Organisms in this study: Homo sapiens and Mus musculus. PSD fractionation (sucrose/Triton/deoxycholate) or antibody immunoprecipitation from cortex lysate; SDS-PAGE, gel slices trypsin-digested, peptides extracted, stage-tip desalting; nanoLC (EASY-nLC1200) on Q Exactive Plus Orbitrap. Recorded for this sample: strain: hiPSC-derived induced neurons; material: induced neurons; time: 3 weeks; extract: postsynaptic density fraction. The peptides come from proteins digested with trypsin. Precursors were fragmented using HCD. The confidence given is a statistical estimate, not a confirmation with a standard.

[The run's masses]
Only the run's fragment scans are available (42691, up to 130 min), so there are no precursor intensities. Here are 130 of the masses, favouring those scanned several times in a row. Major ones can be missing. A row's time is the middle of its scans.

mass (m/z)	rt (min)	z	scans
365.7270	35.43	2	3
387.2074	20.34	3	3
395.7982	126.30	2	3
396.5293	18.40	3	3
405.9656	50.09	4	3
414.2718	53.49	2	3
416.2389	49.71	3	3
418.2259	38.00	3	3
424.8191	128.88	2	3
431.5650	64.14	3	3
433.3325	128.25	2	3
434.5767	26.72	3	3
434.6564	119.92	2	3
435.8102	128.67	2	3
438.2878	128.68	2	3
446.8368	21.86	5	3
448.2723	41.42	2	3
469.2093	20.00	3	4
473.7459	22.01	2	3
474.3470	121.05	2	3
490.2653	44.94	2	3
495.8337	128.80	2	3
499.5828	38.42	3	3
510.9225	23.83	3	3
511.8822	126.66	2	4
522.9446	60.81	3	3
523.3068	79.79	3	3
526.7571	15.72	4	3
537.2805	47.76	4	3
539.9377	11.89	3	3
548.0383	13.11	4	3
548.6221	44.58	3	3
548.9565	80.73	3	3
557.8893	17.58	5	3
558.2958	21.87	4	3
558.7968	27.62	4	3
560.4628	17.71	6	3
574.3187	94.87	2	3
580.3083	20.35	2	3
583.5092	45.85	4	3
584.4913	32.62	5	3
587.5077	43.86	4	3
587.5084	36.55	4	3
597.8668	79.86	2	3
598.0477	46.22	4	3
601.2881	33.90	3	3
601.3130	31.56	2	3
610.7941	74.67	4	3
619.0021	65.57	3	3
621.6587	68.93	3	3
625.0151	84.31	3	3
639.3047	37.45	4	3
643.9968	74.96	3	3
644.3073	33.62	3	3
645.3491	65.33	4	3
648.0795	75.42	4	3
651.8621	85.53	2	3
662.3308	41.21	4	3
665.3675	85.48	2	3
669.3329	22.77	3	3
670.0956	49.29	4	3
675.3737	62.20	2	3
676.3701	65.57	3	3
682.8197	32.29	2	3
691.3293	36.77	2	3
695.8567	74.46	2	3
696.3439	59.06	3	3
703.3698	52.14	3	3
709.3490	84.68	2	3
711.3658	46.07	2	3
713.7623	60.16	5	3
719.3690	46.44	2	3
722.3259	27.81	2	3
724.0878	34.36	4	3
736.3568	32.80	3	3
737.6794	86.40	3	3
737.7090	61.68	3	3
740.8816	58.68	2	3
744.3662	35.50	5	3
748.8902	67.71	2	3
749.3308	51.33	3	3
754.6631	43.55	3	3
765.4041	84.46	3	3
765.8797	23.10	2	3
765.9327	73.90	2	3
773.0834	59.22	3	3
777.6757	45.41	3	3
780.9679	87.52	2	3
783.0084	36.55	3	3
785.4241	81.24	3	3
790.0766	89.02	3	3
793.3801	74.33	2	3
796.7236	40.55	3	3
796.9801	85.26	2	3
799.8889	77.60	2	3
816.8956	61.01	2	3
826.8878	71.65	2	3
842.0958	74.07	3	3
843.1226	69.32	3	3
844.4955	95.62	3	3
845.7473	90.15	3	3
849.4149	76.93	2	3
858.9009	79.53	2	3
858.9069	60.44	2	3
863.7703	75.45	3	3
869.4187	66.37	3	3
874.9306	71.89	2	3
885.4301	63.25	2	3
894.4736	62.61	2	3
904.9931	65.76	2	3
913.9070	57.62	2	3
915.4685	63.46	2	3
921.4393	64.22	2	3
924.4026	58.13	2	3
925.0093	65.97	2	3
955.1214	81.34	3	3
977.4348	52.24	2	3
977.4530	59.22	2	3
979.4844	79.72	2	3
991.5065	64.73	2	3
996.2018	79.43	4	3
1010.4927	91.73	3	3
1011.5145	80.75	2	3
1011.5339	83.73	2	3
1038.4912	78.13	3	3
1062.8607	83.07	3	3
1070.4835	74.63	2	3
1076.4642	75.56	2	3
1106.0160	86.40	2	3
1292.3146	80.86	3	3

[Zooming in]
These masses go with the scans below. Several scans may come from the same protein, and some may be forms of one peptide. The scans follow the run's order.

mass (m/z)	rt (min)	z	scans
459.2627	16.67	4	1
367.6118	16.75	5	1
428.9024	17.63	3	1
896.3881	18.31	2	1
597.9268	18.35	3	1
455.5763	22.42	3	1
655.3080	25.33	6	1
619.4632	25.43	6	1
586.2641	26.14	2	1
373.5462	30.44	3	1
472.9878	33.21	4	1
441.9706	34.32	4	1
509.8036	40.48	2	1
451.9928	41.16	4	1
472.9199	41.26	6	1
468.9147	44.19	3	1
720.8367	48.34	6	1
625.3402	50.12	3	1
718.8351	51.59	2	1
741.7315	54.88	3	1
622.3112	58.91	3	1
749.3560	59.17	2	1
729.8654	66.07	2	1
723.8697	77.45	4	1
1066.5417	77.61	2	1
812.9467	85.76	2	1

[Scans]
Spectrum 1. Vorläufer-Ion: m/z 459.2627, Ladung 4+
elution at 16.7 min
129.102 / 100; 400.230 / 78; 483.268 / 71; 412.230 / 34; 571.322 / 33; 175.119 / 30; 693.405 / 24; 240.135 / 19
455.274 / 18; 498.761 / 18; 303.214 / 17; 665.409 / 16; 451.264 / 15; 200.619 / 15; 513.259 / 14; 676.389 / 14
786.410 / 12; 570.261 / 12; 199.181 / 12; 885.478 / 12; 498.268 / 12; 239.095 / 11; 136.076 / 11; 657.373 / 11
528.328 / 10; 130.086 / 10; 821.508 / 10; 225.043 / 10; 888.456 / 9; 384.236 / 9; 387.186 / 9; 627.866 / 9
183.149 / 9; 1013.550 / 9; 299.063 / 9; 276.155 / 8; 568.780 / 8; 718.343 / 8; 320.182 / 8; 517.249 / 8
Call: RPSAAPIKQVEEKPQR
Conf.: confident
Assigned peaks:
175.119: y1
200.619: y3 2+
240.135: int(AAP)
320.182: y5-H2O 2+
384.236: a4
387.186: int(EEK)
400.230: y3
412.230: b4
451.264: y11 3+
455.274: a5
483.268: b5
498.268: y8-H2O 2+
498.761: y8-NH3 2+
528.328: y4
571.322: y9 2+
627.866: y10 2+
657.373: y5
665.409: a7
676.389: y11 2+
693.405: b7
786.410: y6
821.508: b8
885.478: y7
1013.550: y8

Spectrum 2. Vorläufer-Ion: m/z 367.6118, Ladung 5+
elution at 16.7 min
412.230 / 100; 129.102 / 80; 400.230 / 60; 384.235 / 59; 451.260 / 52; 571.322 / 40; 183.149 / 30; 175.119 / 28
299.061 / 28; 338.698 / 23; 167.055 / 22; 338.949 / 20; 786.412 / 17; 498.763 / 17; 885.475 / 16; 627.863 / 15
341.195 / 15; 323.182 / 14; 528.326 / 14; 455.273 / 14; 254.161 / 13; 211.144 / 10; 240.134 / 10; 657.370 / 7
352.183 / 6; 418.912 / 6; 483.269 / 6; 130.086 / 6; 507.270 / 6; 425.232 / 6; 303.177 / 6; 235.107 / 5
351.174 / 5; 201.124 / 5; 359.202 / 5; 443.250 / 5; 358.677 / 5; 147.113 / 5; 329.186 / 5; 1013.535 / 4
The same neutral mass as scan 1, in a different charge state and at about the same time. Shared peaks include that scan's y4, y5, y6, y7, y8, y9 2+, y10 2+ and y11 3+.
Call: RPSAAPIKQVEEKPQR
Conf.: confident
Assigned peaks:
175.119: y1
183.149: int(PI-CO)
211.144: int(PI)
240.134: int(AAP)
254.161: b2
303.177: y2
323.182: b3-H2O
329.186: y5 2+
338.698: b7-NH3 2+
341.195: b3
384.235: a4
400.230: y3
412.230: b4
418.912: y10 3+
443.250: y7 2+
451.260: y11 3+
455.273: a5
483.269: b5
498.763: y8-NH3 2+
507.270: y8 2+
528.326: y4
571.322: y9 2+
627.863: y10 2+
657.370: y5
786.412: y6
885.475: y7
1013.535: y8

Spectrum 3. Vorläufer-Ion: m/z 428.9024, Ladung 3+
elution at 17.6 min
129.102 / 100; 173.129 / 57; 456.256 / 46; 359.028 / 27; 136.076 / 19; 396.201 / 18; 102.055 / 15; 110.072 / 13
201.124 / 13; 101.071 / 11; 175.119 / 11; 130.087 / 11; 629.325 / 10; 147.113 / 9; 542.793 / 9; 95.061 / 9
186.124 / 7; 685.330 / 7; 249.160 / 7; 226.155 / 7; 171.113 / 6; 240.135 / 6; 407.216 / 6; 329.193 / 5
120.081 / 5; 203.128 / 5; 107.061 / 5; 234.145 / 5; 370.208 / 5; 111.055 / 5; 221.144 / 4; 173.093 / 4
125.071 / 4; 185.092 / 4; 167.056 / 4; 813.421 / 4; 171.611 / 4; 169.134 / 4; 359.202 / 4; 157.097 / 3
Call: TVASIKNDPPSR
Conf.: confident
Assigned peaks:
173.129: a2
175.119: y1
201.124: b2
359.202: y3
407.216: y7 2+
456.256: y4
542.793: y10 2+
685.330: y6
813.421: y7

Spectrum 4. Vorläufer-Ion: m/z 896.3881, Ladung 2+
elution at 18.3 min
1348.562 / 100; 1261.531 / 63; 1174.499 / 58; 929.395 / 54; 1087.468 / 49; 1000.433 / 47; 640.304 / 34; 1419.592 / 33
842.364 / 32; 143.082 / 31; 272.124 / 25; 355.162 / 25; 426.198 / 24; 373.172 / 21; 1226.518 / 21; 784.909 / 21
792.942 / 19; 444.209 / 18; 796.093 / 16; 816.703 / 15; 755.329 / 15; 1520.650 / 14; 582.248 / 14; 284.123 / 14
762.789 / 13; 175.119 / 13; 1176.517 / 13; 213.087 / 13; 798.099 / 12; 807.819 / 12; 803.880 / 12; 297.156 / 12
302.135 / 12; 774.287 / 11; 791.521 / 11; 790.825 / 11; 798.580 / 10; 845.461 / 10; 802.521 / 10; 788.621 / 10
Call: AAETASSSSASSDSSQYR
Conf.: confident
Assigned peaks:
143.082: b2
175.119: y1
272.124: b3
284.123: int(AET-H2O)
302.135: int(AET)
355.162: b4-H2O
373.172: b4
426.198: b5-H2O
444.209: b5
640.304: y5
755.329: y6
842.364: y7
929.395: y8
1000.433: y9
1087.468: y10
1174.499: y11
1261.531: y12
1348.562: y13
1419.592: y14
1520.650: y15

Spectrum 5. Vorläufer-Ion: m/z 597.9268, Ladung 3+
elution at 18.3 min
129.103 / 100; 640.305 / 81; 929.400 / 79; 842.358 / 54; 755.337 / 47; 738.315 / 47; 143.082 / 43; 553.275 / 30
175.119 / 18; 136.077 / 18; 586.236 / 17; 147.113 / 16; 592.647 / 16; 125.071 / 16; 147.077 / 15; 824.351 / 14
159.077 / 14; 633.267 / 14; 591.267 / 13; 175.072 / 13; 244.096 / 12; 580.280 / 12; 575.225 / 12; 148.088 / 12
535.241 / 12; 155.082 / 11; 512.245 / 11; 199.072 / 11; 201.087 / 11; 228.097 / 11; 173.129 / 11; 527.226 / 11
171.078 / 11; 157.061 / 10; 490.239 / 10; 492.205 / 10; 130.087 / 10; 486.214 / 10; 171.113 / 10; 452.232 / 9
Same neutral mass as scan 4, at another charge and at about the same time. The peaks in common include scan 4's b2, y1, y5, y6 and y8.
Call: AAETASSSSASSDSSQYR
Conf.: fairly confident
Assigned peaks:
125.071: b2-H2O
136.077: imm. Y
143.082: b2
147.077: int(SS-CO)
157.061: int(SS-H2O)
159.077: int(AS)
175.072: int(SS)
175.119: y1
201.087: int(AE)
492.205: y9-NH3 2+
553.275: y4
640.305: y5
738.315: y6-NH3
755.337: y6
824.351: y7-H2O
929.400: y8

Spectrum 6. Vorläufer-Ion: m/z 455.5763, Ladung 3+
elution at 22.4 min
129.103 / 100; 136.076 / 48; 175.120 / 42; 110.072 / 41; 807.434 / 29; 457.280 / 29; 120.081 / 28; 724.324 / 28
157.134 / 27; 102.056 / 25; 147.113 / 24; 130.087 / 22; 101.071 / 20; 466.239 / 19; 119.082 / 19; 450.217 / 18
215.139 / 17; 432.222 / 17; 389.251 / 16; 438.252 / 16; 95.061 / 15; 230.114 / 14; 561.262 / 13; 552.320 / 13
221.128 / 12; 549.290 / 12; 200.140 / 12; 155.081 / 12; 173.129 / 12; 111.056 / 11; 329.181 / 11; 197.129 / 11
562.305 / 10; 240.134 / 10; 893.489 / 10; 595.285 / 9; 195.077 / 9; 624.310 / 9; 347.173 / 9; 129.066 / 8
Call: TQAKEPGTYTLR
Conf.: fairly confident
Assigned peaks:
101.071: imm. Q
102.056: imm. E
136.076: imm. Y
175.120: y1
230.114: b2
329.181: int(AKE)
389.251: y3
552.320: y4
807.434: y7

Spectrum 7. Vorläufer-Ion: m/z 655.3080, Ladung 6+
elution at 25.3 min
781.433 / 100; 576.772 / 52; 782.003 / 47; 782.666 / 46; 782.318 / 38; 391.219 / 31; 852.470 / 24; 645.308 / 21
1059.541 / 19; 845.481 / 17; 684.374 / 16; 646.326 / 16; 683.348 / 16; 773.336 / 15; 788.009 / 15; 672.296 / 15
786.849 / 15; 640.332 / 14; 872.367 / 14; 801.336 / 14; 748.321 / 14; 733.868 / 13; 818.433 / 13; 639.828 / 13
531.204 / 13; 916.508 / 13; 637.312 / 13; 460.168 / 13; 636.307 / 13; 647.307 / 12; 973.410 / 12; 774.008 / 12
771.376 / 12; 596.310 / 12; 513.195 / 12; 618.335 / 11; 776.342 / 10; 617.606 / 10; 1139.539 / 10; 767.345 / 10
Call: ESREQHQHSDLDSNQTHSSGTVTSSSSTANIDDLKK
Conf.: fairly confident
Assigned peaks:
596.310: y11 2+
618.335: y5
639.828: y12 2+
640.332: y12 2+ M+1
683.348: y13 2+
733.868: y14 2+
767.345: b6
788.009: b21 3+
845.481: y7
916.508: y8

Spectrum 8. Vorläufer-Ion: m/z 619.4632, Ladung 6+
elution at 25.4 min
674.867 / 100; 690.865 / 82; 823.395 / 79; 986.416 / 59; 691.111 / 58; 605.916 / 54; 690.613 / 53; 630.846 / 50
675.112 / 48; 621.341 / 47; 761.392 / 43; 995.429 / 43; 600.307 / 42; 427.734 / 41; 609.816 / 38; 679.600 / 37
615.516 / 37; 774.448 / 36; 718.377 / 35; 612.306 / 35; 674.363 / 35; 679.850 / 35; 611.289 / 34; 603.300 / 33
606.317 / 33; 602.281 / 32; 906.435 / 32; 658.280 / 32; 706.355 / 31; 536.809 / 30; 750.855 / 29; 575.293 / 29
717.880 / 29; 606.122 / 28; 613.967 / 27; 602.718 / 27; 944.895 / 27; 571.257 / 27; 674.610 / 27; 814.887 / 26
Call: EQHQHSDLDSNQTHSSGTVTSSSSTANIDDLKKR via the M+1 peak
Conf.: tentative
Assigned peaks:
536.809: y9 2+
630.846: y11 2+
674.363: y12 2+
674.867: y12 2+ M+1
717.880: y13 2+
718.377: y13 2+ M+1
761.392: y14 2+
774.448: y6
944.895: b17 2+
986.416: b18-H2O 2+
995.429: b18 2+

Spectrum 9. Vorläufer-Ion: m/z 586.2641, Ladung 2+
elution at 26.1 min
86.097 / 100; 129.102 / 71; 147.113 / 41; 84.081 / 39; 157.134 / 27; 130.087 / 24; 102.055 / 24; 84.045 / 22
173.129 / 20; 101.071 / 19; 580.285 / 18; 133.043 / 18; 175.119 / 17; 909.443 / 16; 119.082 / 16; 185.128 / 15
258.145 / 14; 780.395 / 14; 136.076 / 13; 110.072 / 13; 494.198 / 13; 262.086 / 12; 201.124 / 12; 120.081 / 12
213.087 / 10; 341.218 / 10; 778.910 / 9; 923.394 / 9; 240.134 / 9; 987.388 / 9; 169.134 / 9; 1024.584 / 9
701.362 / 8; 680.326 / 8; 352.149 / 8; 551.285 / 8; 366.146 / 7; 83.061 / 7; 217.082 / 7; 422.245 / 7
Call: LAC[Carbamidomethyl]M[Oxidation]EEFQK
Conf.: fairly confident
Assigned peaks:
84.045: imm. E-H2O
84.081: imm. K-NH3
86.097: imm. L/I
101.071: imm. Q
102.055: imm. E
120.081: imm. F
129.102: y1-H2O
130.087: y1-NH3
133.043: imm. C(cam)
147.113: y1
157.134: a2
185.128: b2
258.145: y2-NH3
422.245: y3
494.198: y7 2+
551.285: y4
680.326: y5
923.394: y7-CH4SO
987.388: y7

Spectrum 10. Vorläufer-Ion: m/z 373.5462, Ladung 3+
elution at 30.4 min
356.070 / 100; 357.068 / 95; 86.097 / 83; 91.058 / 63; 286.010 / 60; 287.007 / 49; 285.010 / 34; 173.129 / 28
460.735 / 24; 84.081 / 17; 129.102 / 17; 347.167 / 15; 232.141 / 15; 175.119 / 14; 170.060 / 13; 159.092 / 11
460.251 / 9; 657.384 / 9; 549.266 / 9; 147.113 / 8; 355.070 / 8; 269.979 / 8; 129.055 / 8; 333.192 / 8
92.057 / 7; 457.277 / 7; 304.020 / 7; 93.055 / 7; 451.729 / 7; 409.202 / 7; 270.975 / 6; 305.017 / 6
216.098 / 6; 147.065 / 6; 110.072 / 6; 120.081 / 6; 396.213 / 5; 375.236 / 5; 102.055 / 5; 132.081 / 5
Call: SKQLISEWK
Conf.: confident
Assigned peaks:
84.081: imm. K-NH3
86.097: imm. L/I
102.055: imm. E
129.102: y1-H2O
147.113: y1
159.092: imm. W
333.192: y2
457.277: b4
549.266: y4
657.384: b6

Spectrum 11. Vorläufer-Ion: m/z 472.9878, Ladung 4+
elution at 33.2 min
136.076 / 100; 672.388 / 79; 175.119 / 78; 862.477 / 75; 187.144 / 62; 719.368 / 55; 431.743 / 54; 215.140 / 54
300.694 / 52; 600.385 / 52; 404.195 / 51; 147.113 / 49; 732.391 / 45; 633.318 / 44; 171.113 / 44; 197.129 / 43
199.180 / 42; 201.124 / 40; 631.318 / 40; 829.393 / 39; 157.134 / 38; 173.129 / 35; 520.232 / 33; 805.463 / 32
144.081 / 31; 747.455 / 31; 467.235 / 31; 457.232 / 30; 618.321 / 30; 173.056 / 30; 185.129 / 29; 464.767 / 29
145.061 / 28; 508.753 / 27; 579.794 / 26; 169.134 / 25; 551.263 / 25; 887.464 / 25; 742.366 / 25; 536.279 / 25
Call: DGGAQHAQYVGPYRLEK
Conf.: fairly confident
Assigned peaks:
136.076: imm. Y
145.061: a2
147.113: y1
173.056: b2
431.743: y7 2+
618.321: y10-NH3 2+
805.463: y6
862.477: y7
887.464: y16 2+

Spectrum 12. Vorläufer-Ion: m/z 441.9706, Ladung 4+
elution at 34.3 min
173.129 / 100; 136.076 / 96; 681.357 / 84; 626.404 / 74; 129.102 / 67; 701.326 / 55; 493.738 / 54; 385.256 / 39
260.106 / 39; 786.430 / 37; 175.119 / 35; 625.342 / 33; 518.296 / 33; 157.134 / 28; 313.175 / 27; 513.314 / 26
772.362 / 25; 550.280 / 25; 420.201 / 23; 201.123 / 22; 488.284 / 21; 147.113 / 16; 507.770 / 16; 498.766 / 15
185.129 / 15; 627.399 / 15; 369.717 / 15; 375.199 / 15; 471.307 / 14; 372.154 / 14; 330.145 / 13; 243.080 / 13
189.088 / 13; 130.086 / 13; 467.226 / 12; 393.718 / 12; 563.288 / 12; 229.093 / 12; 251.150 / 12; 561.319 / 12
Call: NYKSEEEFIHINNK
Conf.: fairly confident
Assigned peaks:
129.102: y1-H2O
130.086: y1-NH3
136.076: imm. Y
147.113: y1
260.106: b2-H2O
313.175: y5 2+
369.717: y6 2+
375.199: y3
488.284: y4
498.766: y8-H2O 2+
507.770: y8 2+
563.288: y9-H2O 2+
625.342: y5

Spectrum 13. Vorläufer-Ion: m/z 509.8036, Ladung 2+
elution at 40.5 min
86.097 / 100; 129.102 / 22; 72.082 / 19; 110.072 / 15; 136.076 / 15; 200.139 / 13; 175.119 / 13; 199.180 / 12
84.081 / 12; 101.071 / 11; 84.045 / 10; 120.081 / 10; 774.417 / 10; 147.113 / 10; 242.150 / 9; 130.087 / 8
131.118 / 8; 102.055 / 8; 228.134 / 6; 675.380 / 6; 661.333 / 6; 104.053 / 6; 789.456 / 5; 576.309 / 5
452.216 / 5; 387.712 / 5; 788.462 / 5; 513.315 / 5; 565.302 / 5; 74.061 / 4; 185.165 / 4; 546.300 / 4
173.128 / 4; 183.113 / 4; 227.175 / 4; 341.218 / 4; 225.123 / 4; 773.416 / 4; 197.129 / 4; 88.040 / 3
Call: LLQVIAM[Oxidation]SK
Conf.: confident
Assigned peaks:
72.082: imm. V
84.045: imm. Q-NH3
84.081: imm. K-NH3
86.097: imm. L/I
101.071: imm. Q
104.053: imm. M
129.102: y1-H2O
130.087: y1-NH3
147.113: y1
199.180: a2
200.139: int(QV-CO)
227.175: b2
228.134: int(QV)
242.150: int(LQ)
341.218: int(LQV)
387.712: y7-H2O 2+
452.216: y4
565.302: y5
774.417: y7-H2O

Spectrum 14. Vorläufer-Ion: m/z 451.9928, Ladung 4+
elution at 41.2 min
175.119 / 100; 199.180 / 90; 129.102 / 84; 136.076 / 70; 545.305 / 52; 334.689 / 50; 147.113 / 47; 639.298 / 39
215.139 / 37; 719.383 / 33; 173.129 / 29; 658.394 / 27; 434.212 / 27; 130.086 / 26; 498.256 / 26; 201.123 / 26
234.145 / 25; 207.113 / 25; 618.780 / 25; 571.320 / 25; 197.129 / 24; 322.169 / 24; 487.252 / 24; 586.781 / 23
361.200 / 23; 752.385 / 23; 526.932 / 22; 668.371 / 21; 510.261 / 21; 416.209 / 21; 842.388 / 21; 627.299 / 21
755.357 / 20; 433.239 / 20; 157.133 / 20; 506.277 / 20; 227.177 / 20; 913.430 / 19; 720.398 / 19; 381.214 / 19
Call: LILGAHSVTASGAEHWR
Conf.: confident
Assigned peaks:
175.119: y1
199.180: a2
227.177: b2
361.200: y2
498.256: y3
526.932: y15 3+
545.305: b12-H2O 2+
627.299: y4
755.357: y6
842.388: y7
913.430: y8

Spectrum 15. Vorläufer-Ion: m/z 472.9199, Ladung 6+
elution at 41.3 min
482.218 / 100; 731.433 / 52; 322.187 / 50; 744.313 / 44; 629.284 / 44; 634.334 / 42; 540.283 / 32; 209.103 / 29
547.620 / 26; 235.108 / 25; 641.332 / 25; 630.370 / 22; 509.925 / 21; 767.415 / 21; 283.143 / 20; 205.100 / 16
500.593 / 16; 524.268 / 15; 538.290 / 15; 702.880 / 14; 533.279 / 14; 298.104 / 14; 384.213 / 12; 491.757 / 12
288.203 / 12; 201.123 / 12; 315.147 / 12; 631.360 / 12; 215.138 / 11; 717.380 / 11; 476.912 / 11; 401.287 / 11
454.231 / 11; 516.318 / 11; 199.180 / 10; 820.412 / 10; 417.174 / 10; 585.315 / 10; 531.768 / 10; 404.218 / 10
Call: AHAHLDTGRREPWLLPSQHNDIIR
Conf.: fairly confident
Assigned peaks:
209.103: b2
288.203: y2
322.187: int(AHL)
384.213: y6 2+
401.287: y3
491.757: y8 2+
509.925: b13 3+
516.318: y4
531.768: y9-NH3 2+
540.283: y9 2+
547.620: b14 3+
585.315: b15 3+
767.415: y6

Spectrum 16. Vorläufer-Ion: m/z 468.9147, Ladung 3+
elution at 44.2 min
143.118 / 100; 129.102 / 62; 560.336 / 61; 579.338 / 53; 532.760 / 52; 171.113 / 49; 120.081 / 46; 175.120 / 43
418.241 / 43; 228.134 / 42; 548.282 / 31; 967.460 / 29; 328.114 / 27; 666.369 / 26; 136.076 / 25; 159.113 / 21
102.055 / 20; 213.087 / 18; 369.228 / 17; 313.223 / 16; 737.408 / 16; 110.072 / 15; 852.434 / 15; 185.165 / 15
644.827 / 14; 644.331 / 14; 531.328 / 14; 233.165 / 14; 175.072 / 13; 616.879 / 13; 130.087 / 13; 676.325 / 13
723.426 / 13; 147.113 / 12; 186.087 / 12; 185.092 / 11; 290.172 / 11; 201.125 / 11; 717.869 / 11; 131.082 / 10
Call: GLGLPDDASPGHLR
Conf.: confident
Assigned peaks:
110.072: imm. H
143.118: a2
171.113: b2
175.120: y1
185.092: int(SP)
213.087: int(PD)
228.134: b3
290.172: y5 2+
328.114: int(PDD)
532.760: y10 2+
579.338: y5
666.369: y6
737.408: y7
852.434: y8
967.460: y9

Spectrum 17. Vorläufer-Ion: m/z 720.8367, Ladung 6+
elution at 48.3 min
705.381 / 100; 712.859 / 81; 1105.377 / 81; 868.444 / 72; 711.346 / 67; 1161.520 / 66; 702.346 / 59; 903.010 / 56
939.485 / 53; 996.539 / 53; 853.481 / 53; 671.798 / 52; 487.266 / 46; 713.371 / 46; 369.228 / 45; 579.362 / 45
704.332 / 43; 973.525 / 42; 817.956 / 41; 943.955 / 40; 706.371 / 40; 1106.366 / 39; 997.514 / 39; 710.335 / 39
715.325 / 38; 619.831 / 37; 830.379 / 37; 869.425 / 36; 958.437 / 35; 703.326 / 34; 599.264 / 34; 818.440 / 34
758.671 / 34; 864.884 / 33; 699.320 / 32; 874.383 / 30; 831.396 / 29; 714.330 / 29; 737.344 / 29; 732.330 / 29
Call: YLPHHSAHSSQLDADSWIENDSLSVDKHGDDQPDSSSLK via the M+2 peak
Conf.: tentative
Assigned peaks:
715.325: y20 3+
737.344: b13 2+
830.379: b15 2+
864.884: b16-H2O 2+
958.437: y9-H2O

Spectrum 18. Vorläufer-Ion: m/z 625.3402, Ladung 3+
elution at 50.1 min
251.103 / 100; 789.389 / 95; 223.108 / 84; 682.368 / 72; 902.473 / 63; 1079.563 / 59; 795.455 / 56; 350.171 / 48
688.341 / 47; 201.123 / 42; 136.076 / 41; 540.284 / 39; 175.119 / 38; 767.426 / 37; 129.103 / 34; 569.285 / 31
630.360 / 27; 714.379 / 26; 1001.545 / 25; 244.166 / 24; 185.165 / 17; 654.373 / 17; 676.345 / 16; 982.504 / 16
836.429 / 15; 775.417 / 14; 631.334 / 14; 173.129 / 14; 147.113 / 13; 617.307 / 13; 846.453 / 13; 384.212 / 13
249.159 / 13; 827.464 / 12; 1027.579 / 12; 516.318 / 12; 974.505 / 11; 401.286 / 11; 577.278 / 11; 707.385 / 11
Compared with scan 15, the neutral mass is about 958.48 Da lighter. Recurring here: that scan's y3, y4, y6, y6 2+ and y9 2+.
Call: REPWLLPSQHNDIIR
Conf.: confident
Assigned peaks:
175.119: y1
384.212: y6 2+
401.286: y3
516.318: y4
540.284: y9 2+
569.285: b4
630.360: y5
654.373: a5
682.368: b5
767.426: y6
795.455: b6
982.504: y8
1079.563: y9

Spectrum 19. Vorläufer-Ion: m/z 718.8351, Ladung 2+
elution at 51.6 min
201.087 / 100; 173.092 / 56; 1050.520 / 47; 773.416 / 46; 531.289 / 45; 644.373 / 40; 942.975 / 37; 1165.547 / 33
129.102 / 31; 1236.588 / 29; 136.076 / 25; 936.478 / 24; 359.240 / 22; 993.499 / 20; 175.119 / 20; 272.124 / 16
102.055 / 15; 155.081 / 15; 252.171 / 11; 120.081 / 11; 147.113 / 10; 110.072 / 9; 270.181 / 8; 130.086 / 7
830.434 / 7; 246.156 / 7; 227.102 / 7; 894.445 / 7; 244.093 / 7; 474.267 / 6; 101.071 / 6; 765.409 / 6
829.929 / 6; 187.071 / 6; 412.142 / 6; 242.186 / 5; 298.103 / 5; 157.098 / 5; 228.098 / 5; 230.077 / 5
Call: AEADGGYELGDLAR
Conf.: confident
Assigned peaks:
102.055: imm. E
136.076: imm. Y
173.092: a2
175.119: y1
187.071: int(AD)
201.087: b2
230.077: int(DGG)
244.093: int(ADG)
246.156: y2
272.124: b3
359.240: y3
474.267: y4
531.289: y5
644.373: y6
773.416: y7
936.478: y8
993.499: y9
1050.520: y10
1165.547: y11
1236.588: y12

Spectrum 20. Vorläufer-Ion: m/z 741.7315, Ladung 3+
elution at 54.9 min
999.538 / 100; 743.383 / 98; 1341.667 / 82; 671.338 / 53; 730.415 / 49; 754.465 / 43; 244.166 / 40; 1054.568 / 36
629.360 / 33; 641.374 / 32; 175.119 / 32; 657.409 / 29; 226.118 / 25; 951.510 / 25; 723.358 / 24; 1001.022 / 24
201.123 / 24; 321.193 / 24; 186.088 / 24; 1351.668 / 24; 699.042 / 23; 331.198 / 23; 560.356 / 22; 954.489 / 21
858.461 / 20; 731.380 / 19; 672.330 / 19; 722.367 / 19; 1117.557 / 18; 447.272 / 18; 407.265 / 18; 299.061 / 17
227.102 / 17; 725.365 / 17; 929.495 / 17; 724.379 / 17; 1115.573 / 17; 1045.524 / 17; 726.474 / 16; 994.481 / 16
Call: AGPPPLVHIPEEGAQTGAGLSPK
Conf.: fairly confident
Assigned peaks:
186.088: int(GAG)
226.118: b3
244.166: y2
331.198: y3
407.265: int(PPLV)
447.272: int(PLVH)
560.356: int(PLVHI)
629.360: y7
641.374: int(PPPLVH)
657.409: int(PPLVHI)
671.338: y14 2+
699.042: y21 3+
730.415: y8
858.461: y9
929.495: y10
999.538: y20 2+
1115.573: y12
1341.667: y14

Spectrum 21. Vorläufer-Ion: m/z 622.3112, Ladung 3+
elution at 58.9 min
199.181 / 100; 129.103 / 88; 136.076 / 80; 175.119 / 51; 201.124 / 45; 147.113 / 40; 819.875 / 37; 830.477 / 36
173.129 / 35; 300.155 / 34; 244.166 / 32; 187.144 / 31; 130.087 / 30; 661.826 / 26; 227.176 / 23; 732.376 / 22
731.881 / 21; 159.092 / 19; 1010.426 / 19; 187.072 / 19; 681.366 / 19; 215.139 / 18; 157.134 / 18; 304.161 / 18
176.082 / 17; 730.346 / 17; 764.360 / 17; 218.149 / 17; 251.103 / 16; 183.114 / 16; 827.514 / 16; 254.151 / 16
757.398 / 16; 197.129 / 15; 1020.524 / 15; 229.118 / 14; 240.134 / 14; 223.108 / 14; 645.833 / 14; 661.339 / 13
Call: LIGNLSEKDMSMLEER
Conf.: fairly confident
Assigned peaks:
175.119: y1
199.181: a2
227.176: b2
304.161: y2
764.360: y6
819.875: y14 2+
1010.426: y8

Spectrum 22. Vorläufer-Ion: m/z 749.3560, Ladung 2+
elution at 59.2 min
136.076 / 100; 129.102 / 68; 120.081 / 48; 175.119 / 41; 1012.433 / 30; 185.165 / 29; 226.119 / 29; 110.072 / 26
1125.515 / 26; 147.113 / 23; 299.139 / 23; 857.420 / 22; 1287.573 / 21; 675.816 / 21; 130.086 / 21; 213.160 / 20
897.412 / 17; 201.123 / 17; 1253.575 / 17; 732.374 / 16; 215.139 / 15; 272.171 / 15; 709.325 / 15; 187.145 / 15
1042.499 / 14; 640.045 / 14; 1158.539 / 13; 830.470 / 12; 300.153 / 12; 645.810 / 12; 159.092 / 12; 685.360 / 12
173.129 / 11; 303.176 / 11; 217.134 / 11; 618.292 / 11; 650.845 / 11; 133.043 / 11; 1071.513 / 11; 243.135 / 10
Call: FPQLDDTSFANSR
Conf.: fairly confident
Assigned peaks:
120.081: imm. F
175.119: y1
217.134: a2
618.292: y11-H2O 2+
675.816: y12 2+
897.412: y8
1012.433: y9
1125.515: y10
1253.575: y11

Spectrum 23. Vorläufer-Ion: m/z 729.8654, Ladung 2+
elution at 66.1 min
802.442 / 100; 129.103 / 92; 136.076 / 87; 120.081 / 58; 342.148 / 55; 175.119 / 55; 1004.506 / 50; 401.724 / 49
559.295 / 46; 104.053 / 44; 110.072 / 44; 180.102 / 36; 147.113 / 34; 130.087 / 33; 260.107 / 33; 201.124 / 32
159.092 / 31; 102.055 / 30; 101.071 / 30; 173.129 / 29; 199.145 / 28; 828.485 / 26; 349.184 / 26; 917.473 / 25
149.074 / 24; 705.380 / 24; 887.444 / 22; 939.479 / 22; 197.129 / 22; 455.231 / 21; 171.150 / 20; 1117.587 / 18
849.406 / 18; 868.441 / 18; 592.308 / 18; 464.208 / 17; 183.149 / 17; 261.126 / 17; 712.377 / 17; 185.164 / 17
Call: C[Pyro-carbamidomethyl]VVLSDPLKDSSR
Conf.: leaning
Assigned peaks:
175.119: y1
342.148: b3
349.184: y3
401.724: y7 2+
455.231: b4
464.208: y4
559.295: y10 2+
592.308: y5
705.380: y6
802.442: y7
849.406: b8-H2O
917.473: y8
1004.506: y9
1117.587: y10

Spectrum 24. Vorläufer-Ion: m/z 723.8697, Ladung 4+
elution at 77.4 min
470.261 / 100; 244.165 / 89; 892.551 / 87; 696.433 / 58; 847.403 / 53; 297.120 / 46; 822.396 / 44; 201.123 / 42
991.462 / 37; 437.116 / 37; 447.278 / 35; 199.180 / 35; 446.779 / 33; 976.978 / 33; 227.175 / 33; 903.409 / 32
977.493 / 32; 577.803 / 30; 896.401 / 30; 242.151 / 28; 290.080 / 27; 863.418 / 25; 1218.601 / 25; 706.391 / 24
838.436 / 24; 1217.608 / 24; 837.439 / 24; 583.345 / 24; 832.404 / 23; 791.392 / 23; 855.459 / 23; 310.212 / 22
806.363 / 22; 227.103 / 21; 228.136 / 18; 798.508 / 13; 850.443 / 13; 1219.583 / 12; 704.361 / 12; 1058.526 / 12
Call: C[Carbamidomethyl]EM[Oxidation]PELVQHKLDDIFEPVLIPEPK
Conf.: fairly confident
Assigned peaks:
244.165: y2
290.080: b2
310.212: int(PVL)
437.116: b3
446.779: y8 2+
447.278: y8 2+ M+1
470.261: y4
583.345: y5
696.433: y6
706.391: y18 3+
806.363: b13 2+
892.551: y8

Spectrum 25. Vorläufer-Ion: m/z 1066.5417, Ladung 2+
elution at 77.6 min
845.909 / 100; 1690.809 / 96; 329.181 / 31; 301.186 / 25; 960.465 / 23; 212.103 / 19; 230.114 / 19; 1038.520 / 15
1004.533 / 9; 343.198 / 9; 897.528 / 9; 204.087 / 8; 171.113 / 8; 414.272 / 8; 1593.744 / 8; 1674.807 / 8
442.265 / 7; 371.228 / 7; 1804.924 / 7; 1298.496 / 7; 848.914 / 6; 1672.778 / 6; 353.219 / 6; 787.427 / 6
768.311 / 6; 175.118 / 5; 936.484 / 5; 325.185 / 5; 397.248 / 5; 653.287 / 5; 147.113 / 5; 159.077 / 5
Call: ASAVLPPTC[Carbamidomethyl]IQLLDSSNW[Dioxidation]K
Conf.: doubtful
Assigned peaks:
147.113: y1
159.077: b2
171.113: int(AV)
212.103: b3-H2O
230.114: b3
301.186: a4
329.181: b4
371.228: int(SAVL)
414.272: a5
442.265: b5
653.287: y5
768.311: y6
845.909: y14 2+
1593.744: y13
1672.778: y14-H2O
1690.809: y14

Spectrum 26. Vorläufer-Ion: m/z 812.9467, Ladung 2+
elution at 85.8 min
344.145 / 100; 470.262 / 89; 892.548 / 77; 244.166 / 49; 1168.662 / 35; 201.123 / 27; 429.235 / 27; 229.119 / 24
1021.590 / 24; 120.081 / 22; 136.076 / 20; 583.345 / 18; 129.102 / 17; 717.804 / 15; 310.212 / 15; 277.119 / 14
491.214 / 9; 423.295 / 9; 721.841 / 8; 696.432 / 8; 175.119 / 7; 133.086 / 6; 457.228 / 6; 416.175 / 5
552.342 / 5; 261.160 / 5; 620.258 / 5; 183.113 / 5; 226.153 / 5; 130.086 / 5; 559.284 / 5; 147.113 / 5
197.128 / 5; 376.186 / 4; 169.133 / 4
Compared with scan 24, the neutral mass is about 1267.57 Da lighter. Recurring here: that scan's y2, y4, y5, y6 and y8.
Call: LDDIFEPVLIPEPK
Conf.: confident
Assigned peaks:
120.081: imm. F
129.102: y1-H2O
130.086: y1-NH3
147.113: y1
169.133: int(PV-CO)
197.128: int(PV)
201.123: a2
226.153: y2-H2O
229.119: b2
244.166: y2
261.160: int(IF)
277.119: int(FE)
310.212: int(PVL)
344.145: b3
376.186: int(DIF)
423.295: int(PVLI)
429.235: a4
457.228: b4
470.262: y4
491.214: int(DDIF)
583.345: y5
696.432: y6
892.548: y8
1021.590: y9
1168.662: y10

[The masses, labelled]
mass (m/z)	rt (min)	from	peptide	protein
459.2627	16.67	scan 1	RPSAAPIKQVEEKPQR	CKAP5
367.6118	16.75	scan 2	RPSAAPIKQVEEKPQR	CKAP5
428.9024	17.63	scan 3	TVASIKNDPPSR	KIF2A
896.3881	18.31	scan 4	AAETASSSSASSDSSQYR	PLPPR3
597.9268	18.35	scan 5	AAETASSSSASSDSSQYR	PLPPR3
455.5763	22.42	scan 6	TQAKEPGTYTLR	TRAPPC10
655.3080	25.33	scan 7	ESREQHQHSDLDSNQTHSSGTVTSSSSTANIDDLKK	CKAP5
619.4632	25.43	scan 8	EQHQHSDLDSNQTHSSGTVTSSSSTANIDDLKKR via the M+1 peak (uncertain)	CKAP5, if the peptide is right
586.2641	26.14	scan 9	LAC[Carbamidomethyl]M[Oxidation]EEFQK	CKAP5
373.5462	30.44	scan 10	SKQLISEWK	PLPPR3
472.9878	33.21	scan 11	DGGAQHAQYVGPYRLEK	BRSK2
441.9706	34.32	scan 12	NYKSEEEFIHINNK	KARS1
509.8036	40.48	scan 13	LLQVIAM[Oxidation]SK	PLPPR3
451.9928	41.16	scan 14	LILGAHSVTASGAEHWR	SYT11
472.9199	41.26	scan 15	AHAHLDTGRREPWLLPSQHNDIIR	GANAB
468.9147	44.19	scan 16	GLGLPDDASPGHLR	PLPPR3
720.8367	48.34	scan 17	YLPHHSAHSSQLDADSWIENDSLSVDKHGDDQPDSSSLK via the M+2 peak (uncertain)	TRAPPC10, if the peptide is right
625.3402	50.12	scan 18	REPWLLPSQHNDIIR	GANAB
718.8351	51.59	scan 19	AEADGGYELGDLAR	PLPPR3
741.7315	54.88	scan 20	AGPPPLVHIPEEGAQTGAGLSPK	PLPPR3
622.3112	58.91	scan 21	LIGNLSEKDMSMLEER	CKAP5
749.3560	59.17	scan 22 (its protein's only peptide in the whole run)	FPQLDDTSFANSR	Fasn (rests on one peptide)
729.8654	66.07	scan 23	C[Pyro-carbamidomethyl]VVLSDPLKDSSR (uncertain)	TRAPPC10, if the peptide is right
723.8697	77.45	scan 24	C[Carbamidomethyl]EM[Oxidation]PELVQHKLDDIFEPVLIPEPK	CKAP5
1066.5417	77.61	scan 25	ASAVLPPTC[Carbamidomethyl]IQLLDSSNW[Dioxidation]K (only a guess)	CKAP5, if the peptide is right
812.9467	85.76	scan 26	LDDIFEPVLIPEPK	CKAP5

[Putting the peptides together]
- Scans 1, 2, 7, 9, 21, 24 and 26: 6 peptides of Cytoskeleton-associated protein 5 (CKAP5, Q14008). These scans cover residues 617-625, 1404-1419, 1426-1441, 1500-1523 and 1987-2022 of its 2032 residues. Scans 8 and 25 may belong here too.
- Scans 4, 5, 10, 13, 16, 19 and 20: 6 peptides of Phospholipid phosphatase-related protein type 3 (PLPPR3, Q6T4P5). These scans cover residues 404-412, 420-433, 488-510, 536-544, 553-570 and 613-626 of its 718 residues.
- Scans 15 and 18: 2 peptides of Neutral alpha-glucosidase AB (GANAB, Q14697). These scans cover residues 675-698 of its 944 residues.